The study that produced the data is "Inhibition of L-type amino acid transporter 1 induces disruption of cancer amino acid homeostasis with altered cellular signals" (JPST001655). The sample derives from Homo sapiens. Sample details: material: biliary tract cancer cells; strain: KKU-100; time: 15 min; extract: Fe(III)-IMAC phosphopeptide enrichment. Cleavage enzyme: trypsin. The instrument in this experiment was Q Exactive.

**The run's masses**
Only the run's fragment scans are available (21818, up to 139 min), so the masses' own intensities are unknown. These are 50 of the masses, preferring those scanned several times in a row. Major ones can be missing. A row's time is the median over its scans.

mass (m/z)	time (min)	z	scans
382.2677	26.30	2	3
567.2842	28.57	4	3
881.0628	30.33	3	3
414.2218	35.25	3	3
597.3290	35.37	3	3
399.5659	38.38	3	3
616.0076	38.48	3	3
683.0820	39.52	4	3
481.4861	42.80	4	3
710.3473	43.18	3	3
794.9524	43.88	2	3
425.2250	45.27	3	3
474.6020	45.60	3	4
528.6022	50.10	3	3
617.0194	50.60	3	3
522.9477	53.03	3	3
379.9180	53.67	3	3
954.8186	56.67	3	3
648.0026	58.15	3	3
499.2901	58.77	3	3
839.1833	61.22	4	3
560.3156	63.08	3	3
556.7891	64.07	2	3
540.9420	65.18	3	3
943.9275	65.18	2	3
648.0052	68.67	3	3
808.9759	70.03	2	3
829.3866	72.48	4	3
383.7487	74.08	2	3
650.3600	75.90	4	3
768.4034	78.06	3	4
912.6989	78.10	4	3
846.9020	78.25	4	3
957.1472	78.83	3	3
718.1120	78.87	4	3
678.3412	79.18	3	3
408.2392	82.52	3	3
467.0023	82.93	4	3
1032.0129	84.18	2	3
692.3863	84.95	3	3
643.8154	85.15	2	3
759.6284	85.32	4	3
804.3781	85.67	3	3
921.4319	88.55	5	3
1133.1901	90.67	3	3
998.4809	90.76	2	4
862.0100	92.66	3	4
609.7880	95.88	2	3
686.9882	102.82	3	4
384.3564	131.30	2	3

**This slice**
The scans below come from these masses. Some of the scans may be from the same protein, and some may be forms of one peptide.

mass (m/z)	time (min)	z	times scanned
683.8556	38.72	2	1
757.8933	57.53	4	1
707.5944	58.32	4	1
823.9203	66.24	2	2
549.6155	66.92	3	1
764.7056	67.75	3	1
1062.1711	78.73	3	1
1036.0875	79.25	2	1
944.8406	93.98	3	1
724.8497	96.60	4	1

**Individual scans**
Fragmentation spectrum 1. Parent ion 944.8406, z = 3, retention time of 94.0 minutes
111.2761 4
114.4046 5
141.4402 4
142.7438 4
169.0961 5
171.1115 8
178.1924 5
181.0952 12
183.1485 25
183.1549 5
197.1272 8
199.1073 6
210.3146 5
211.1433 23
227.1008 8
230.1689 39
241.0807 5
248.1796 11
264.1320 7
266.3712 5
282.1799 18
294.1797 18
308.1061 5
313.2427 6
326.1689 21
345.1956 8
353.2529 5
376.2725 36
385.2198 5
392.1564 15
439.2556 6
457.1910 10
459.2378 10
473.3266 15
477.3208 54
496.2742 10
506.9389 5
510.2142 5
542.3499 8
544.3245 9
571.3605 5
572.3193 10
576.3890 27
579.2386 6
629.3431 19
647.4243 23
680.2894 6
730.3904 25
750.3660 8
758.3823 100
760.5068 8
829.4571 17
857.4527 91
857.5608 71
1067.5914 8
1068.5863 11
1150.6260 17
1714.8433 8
Peak identities:
376.2725	y1
477.3208	y2
576.3890	y3
647.4243	y4
760.5068	y5
857.5608	y6
345.1956	b1
459.2378	b2
572.3193	b3
629.3431	b4
758.3823	b5
857.4527	b6
1067.5914	b8
1150.6260	b9-H3PO4
544.3245	a3
730.3904	a5
829.4571	a6
171.1115	LG internal
181.0952	PT-H2O internal
183.1485	PL-CO internal
197.1272	VP internal
199.1073	PT internal
211.1433	PL internal
282.1799	PLA internal
326.1689	EVP internal
392.1564	PLT(+79.97) internal
439.2556	EVPL internal
457.1910	PTEE internal
230.1689	tag ion
Leading candidate: (+229.16)-DNLGEVPLT(+79.97)PTEEASLPLAVTK(+229.16)
Reliability: fair, 80%
Could also be: (+229.16)-DNLGEVPLTPTEEAS(+79.97)LPLAVTK(+229.16) [speculative, 10%]; (+229.16)-DNLGEVPLTPT(+79.97)EEASLPLAVTK(+229.16) [speculative, 5%]
These differ only in where the modification sits.

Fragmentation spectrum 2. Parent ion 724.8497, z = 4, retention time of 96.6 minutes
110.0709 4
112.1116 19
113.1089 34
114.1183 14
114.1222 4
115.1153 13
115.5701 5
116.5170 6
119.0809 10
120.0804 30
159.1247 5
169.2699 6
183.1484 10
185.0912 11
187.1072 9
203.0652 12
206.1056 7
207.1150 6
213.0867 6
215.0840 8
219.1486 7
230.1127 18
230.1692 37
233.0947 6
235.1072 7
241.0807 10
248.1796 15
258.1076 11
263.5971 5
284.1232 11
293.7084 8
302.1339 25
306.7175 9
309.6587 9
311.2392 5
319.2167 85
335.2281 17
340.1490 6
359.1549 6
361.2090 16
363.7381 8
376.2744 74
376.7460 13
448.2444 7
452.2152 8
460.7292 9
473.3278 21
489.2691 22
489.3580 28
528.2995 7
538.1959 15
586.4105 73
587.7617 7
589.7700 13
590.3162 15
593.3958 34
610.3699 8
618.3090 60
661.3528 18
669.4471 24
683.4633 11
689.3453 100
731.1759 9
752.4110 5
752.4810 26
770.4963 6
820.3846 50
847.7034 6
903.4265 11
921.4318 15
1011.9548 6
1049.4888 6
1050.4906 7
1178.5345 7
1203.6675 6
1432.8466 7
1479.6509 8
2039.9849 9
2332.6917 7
Peak identities:
376.2744	y1
489.3580	y2
586.4105	y3
293.7084	y3²⁺
361.2090	b1
489.2691	b2
618.3090	b3
689.3453	b4
820.3846	b5
921.4318	b6
1049.4888	b7
1178.5345	b8
1479.6509	b11
669.4471	y4-H3PO4
335.2281	y4-H3PO4²⁺
770.4963	y5-H3PO4
903.4265	b6-H2O
590.3162	a3
661.3528	a4
187.1072	VS internal
203.0652	SD internal
215.0840	MT-H2O internal
230.1127	TQ internal
233.0947	MT internal
235.1072	FS internal
258.1076	QE internal
284.1232	VSD-H2O internal
302.1339	VSD internal
359.1549	TQE internal
120.0804	Imm-F
230.1692	tag ion
1050.4906	b7 iso1
Leading candidate: (+229.16)-MQEAMTQEVSDVFSDTTT(+79.97)PIK(+229.16)
Reliability: firm, 98%

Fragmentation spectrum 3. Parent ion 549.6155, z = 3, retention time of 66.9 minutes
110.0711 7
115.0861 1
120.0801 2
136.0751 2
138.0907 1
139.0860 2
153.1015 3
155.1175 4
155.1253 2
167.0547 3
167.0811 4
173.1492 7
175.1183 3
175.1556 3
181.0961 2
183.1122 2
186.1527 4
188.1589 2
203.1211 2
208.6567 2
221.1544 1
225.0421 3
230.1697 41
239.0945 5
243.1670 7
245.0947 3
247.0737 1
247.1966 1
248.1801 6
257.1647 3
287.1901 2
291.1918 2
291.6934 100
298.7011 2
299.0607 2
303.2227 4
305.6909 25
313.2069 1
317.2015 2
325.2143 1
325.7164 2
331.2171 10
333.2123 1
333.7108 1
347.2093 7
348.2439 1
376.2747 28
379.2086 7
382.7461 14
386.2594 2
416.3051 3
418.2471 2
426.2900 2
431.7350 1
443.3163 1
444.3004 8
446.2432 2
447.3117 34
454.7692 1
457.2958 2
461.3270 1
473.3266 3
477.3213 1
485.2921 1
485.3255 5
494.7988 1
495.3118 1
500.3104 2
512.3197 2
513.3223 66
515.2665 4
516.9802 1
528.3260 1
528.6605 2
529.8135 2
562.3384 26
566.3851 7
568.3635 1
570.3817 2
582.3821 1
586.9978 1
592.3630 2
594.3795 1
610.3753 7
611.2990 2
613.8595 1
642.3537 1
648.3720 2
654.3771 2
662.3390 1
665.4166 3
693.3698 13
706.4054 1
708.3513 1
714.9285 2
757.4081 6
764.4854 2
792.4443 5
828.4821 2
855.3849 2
Peak identities:
376.2747	y1
447.3117	y2
562.3384	y3
792.4443	y5
331.2171	b1
444.3004	b2
611.2990	b3
708.3513	b4
855.3849	b5
426.2900	b2-H2O
513.3223	b3-H3PO4
610.3753	b4-H3PO4
757.4081	b5-H3PO4
303.2227	a1
416.3051	a2
230.1697	tag ion
Leading candidate: (+229.16)-TIS(+79.97)PM(+15.99)VMDAK(+229.16)
Reliability: firm, 99%

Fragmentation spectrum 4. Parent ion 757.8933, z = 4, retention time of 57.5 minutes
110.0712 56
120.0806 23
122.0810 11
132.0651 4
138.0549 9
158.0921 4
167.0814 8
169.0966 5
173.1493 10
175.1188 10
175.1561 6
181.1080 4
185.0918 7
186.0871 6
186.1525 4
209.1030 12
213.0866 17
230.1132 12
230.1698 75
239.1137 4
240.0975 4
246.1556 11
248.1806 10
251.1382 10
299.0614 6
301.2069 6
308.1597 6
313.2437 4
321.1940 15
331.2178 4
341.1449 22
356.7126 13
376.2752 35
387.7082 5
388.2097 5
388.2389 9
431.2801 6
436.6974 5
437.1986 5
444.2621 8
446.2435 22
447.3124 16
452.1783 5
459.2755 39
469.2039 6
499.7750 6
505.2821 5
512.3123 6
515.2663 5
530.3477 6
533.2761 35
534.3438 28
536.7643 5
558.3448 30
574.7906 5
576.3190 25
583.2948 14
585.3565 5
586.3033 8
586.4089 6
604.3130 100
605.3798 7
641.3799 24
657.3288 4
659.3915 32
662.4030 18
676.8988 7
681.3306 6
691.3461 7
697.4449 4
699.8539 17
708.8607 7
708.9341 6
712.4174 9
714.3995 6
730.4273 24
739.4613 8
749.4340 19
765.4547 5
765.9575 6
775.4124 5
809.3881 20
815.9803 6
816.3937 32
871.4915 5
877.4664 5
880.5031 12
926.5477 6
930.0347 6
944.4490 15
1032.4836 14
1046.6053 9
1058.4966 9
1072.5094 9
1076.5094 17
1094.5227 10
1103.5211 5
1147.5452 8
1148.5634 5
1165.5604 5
Peak identities:
376.2752	y1
447.3124	y2
534.3438	y3
605.3798	y4
662.4030	y5
749.4340	y6
1046.6053	y9
331.2178	b1
446.2435	b2
533.2761	b3
604.3130	b4
816.3937	b6
944.4490	b7
1072.5094	b8
765.4547	y12-H2O²⁺
815.9803	y13-H3PO4²⁺
880.5031	y14-H3PO4²⁺
930.0347	y15-H3PO4²⁺
515.2663	b3-H2O
586.3033	b4-H2O
505.2821	a3
576.3190	a4
230.1132	ASA internal
341.1449	PDQ internal
469.2039	PDQQ internal
230.1698	tag ion
765.9575	y12-H2O²⁺ iso1
Leading candidate: (+229.16)-TDSAPDQQVET(+79.97)GK(+229.16)SPSLSGASAK(+229.16)
Reliability: good, 90%

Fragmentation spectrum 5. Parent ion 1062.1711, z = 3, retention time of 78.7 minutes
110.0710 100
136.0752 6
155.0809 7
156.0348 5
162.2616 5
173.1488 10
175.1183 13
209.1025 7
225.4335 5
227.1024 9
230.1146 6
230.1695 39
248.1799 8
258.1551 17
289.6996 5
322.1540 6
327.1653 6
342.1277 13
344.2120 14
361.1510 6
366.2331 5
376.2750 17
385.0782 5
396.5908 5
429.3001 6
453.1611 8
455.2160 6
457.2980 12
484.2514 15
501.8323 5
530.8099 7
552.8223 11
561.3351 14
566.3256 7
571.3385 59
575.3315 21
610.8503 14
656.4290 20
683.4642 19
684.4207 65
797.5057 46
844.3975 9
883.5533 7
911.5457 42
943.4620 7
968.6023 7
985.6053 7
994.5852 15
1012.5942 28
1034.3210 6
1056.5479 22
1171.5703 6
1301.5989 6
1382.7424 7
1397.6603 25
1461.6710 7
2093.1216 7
Peak identities:
175.1183	y1
322.1540	y2
344.2120	b1
457.2980	b2
571.3385	b3
684.4207	b4
797.5057	b5
911.5457	b6
1012.5942	b7
575.3315	b8²⁺
610.8503	b9²⁺
258.1551	y2-CH4SO
484.2514	y4-CH4SO
1461.6710	y12-H3PO4
994.5852	b7-H2O
566.3256	b8-H2O²⁺
429.3001	a2
656.4290	a4
883.5533	a6
209.1025	HA internal
227.1024	PE internal
342.1277	PED internal
110.0710	Imm-H
136.0752	Imm-Y
230.1695	tag ion
Leading candidate: (+229.16)-NLNIINTHAYNQPEDLVYS(+79.97)QPEM(+15.99)R
Reliability: tentative, 55%
Could also be: (+229.16)-NLNIINTHAY(+79.97)NQPEDLVYSQPEM(+15.99)R [speculative, 30%]; (+229.16)-NLNIINTHAYNQPEDLVY(+79.97)SQPEM(+15.99)R [speculative, 10%]
These differ only in where the modification sits.

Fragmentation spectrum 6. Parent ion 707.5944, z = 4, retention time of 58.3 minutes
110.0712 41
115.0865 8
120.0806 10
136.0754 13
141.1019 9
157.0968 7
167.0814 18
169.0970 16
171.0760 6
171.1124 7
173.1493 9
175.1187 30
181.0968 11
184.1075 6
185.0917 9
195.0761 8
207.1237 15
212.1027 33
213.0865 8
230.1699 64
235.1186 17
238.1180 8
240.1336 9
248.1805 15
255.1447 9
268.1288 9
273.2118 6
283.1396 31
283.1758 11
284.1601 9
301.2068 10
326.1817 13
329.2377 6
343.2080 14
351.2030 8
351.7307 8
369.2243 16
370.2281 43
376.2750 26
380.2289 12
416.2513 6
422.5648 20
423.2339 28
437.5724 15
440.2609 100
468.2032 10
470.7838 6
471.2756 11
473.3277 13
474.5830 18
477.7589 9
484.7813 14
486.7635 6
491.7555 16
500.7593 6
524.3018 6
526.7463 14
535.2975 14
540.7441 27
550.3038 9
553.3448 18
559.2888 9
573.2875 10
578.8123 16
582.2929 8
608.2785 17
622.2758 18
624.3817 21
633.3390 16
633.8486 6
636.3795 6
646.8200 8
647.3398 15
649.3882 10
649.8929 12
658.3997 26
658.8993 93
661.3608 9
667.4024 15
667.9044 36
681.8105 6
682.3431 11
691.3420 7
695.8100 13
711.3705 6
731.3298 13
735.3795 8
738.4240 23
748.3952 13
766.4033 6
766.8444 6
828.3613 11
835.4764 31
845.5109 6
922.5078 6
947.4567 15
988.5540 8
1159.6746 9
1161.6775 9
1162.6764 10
Peak identities:
175.1187	y1
343.2080	y3
440.2609	y4
553.3448	y5
624.3817	y6
738.4240	y7
835.4764	y8
922.5078	y9
301.2068	b1
468.2032	b2
622.2758	b4
540.7441	b8²⁺
695.8100	b10²⁺
731.3298	b11²⁺
766.8444	b12²⁺
326.1817	y3-NH3
423.2339	y4-NH3
370.2281	b2-H3PO4
524.3018	b4-H3PO4
661.3608	b5-H3PO4
748.3952	b6-H3PO4
828.3613	b6-H2O
491.7555	b8-H3PO4²⁺
573.2875	b9-H3PO4²⁺
646.8200	b10-H3PO4²⁺
682.3431	b11-H3PO4²⁺
947.4567	b17-H3PO4²⁺
273.2118	a1
283.1396	PNA internal
110.0712	Imm-H
120.0806	Imm-F
136.0754	Imm-Y
230.1699	tag ion
Leading candidate: (+229.16)-AS(+79.97)PGHSPHYFAASSPTSPNALPPAR isolated at M+1
Reliability: good, 90%

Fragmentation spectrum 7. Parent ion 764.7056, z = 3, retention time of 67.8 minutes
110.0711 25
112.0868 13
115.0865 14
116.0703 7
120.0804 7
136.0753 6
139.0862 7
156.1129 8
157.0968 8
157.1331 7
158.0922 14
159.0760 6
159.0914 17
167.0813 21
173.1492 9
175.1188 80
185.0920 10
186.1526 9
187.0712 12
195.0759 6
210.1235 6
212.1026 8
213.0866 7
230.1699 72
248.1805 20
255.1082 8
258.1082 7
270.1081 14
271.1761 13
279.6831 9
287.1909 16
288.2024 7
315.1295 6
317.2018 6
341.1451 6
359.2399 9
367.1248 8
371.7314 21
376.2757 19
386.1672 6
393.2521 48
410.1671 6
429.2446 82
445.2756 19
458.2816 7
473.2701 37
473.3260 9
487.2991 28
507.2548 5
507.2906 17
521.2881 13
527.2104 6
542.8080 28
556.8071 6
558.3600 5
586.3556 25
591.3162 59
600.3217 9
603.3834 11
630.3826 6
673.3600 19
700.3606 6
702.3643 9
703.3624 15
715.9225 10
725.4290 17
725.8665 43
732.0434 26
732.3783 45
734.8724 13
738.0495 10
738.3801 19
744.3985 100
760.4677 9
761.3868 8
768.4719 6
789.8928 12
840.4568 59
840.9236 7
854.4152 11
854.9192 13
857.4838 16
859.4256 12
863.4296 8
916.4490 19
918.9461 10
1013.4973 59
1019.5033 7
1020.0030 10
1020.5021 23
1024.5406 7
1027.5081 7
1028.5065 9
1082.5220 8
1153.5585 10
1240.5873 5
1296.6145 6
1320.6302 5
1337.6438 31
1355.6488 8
Peak identities:
175.1188	y1
288.2024	y2
359.2399	y3
487.2991	y4
673.3600	y6
744.3985	y7
859.4256	y8
916.4490	y9
1013.4973	y10
507.2548	y10²⁺
287.1909	b1
473.2701	b2
586.3556	b3
371.7314	b4²⁺
857.4838	b5
429.2446	b5²⁺
521.2881	b7²⁺
556.8071	b8²⁺
158.0922	y1-NH3
271.1761	y2-NH3
1082.5220	y11-H3PO4
1153.5585	y12-H3PO4
1240.5873	y13-H3PO4
1337.6438	y14-H3PO4
725.4290	b4-NH3
840.4568	b5-NH3
1024.5406	b7-NH3
591.3162	b9-H3PO4²⁺
725.8665	b12-H3PO4²⁺
761.3868	b13-H3PO4²⁺
789.8928	b14-H3PO4²⁺
854.4152	b15-H3PO4²⁺
445.2756	a2
558.3600	a3
732.0434	prec-H3PO4³⁺
157.0968	PS-CO internal
159.0760	SA internal
167.0813	PS-H2O internal
185.0920	PS internal
187.0712	DA internal
213.0866	DP internal
258.1082	EQ internal
270.1081	PGD internal
315.1295	GEQ internal
341.1451	PGDA internal
386.1672	AGEQ internal
527.2104	PGDAGE internal
112.0868	Imm-R-NH3
159.0914	Imm-W
230.1699	tag ion
732.3783	prec-H3PO4³⁺ iso1
854.9192	b15-H3PO4²⁺ iso1
Leading candidate: (+229.16)-GWLRDPSAS(+79.97)PGDAGEQAIR
Reliability: firm, 99%

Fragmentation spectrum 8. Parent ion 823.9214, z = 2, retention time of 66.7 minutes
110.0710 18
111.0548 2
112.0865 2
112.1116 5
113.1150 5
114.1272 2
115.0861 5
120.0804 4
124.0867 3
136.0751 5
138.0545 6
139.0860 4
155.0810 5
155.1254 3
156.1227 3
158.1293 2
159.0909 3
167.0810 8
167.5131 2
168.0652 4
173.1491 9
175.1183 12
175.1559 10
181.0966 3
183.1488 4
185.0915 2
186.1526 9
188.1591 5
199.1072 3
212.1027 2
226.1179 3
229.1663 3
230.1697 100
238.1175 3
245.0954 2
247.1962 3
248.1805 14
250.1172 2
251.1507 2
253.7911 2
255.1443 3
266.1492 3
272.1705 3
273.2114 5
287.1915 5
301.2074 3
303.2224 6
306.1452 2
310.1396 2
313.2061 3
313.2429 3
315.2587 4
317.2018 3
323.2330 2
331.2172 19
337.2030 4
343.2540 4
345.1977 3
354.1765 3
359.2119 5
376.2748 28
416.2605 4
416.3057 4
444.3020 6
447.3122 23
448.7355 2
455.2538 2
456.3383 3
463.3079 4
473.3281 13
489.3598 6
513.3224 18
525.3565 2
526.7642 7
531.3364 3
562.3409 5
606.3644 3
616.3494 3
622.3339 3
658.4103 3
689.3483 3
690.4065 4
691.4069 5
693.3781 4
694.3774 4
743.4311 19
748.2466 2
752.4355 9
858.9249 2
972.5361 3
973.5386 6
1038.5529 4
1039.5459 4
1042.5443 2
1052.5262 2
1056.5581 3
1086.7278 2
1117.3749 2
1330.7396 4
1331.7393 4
The same neutral mass as scan 3, at another charge and at about the same time. Recurring here: that scan's b1, b2, y1, y2 and y3.
Peak identities:
376.2748	y1
447.3122	y2
562.3409	y3
693.3781	y4
331.2172	b1
444.3020	b2
972.5361	y7-CH4SO
513.3224	b3-H3PO4
303.2224	a1
416.3057	a2
230.1697	tag ion
Leading candidate: (+229.16)-TIS(+79.97)PM(+15.99)VMDAK(+229.16)
Reliability: firm, 98%

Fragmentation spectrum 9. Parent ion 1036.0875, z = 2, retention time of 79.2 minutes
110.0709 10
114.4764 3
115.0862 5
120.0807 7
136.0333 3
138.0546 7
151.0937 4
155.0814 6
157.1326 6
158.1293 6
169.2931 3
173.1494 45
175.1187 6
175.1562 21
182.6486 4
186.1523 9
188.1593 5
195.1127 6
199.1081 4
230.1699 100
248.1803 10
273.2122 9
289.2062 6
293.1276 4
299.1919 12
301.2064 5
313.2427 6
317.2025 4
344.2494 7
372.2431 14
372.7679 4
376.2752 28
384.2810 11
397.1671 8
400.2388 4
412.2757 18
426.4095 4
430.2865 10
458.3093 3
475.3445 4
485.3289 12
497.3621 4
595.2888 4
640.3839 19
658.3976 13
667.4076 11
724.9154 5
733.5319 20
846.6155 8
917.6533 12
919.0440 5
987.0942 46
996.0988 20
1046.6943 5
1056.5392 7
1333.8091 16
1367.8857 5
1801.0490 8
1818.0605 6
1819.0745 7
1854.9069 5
Peak identities:
376.2752	y1
733.5319	y2
846.6155	y3
917.6533	y4
1046.6943	y5
1333.8091	y8
667.4076	y8²⁺
724.9154	y9²⁺
397.1671	b1
658.3976	y8-H2O²⁺
412.2757	b2-H3PO4
640.3839	b4-H3PO4
1056.5392	b8-H3PO4
987.0942	prec-H3PO4²⁺
230.1699	tag ion
Leading candidate: (+229.16)-S(+79.97)LLDASEEAIK(+229.16)K(+229.16)
Reliability: firm, 99%

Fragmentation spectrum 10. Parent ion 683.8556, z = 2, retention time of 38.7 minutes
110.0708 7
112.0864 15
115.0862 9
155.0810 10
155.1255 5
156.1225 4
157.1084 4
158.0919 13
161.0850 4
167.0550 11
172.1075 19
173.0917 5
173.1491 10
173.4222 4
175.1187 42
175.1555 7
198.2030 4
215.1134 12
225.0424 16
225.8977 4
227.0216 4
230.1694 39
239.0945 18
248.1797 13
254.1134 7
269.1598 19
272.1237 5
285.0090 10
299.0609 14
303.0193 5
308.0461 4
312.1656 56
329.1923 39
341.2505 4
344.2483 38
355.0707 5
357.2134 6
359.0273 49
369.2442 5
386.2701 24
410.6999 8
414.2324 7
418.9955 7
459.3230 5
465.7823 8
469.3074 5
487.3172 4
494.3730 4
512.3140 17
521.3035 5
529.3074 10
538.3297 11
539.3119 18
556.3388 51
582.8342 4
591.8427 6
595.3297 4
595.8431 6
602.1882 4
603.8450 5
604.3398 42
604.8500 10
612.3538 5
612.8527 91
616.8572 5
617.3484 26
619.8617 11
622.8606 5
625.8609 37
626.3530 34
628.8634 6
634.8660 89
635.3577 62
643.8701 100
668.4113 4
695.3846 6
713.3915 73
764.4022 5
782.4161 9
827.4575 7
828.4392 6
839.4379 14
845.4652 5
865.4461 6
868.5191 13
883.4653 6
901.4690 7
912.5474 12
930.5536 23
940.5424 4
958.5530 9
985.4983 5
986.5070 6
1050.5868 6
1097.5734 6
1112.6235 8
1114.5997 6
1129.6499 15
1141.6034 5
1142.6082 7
Peak identities:
175.1187	y1
329.1923	y3
529.3074	y5
713.3915	y7
386.2701	b1
487.3172	b2
157.1084	y1-H2O
158.0919	y1-NH3
215.1134	y2-NH3
312.1656	y3-NH3
695.3846	y7-H2O
782.4161	y8-H3PO4
883.4653	y9-H3PO4
469.3074	b2-H2O
556.3388	b3-H3PO4
410.6999	b5-H2O²⁺
827.4575	b6-H3PO4
414.2324	b6-H3PO4²⁺
940.5424	b7-H3PO4
459.3230	a2
634.8660	prec-H3PO4²⁺
254.1134	PSS-H2O internal
272.1237	PSS internal
112.0864	Imm-R-NH3
230.1694	tag ion
Leading candidate: (+229.16)-RTS(+79.97)PSSLPGR
Reliability: firm, 99%

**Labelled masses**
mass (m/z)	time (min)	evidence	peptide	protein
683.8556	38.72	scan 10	(+229.16)-RTS(+79.97)PSSLPGR	TMEM201
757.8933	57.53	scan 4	(+229.16)-TDSAPDQQVET(+79.97)GK(+229.16)SPSLSGASAK(+229.16)	-
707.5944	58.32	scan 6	(+229.16)-AS(+79.97)PGHSPHYFAASSPTSPNALPPAR isolated at M+1	-
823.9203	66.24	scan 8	(+229.16)-TIS(+79.97)PM(+15.99)VMDAK(+229.16)	VCL
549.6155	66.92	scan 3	(+229.16)-TIS(+79.97)PM(+15.99)VMDAK(+229.16)	VCL
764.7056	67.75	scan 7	(+229.16)-GWLRDPSAS(+79.97)PGDAGEQAIR	VCL
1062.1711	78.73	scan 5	(+229.16)-NLNIINTHAYNQPEDLVYS(+79.97)QPEM(+15.99)R (site uncertain)	PTPN14
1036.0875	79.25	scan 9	(+229.16)-S(+79.97)LLDASEEAIK(+229.16)K(+229.16)	VCL
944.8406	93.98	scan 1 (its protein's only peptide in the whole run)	(+229.16)-DNLGEVPLT(+79.97)PTEEASLPLAVTK(+229.16) (site uncertain)	NBEAL2 (rests on one peptide)
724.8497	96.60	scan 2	(+229.16)-MQEAMTQEVSDVFSDTTT(+79.97)PIK(+229.16)	VCL

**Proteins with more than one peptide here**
- Scans 2, 3, 7, 8 and 9: 4 peptides of Vinculin (VCL, P18206). These scans cover residues 282-300, 587-607, 721-732 and 793-802 of its 1134 residues.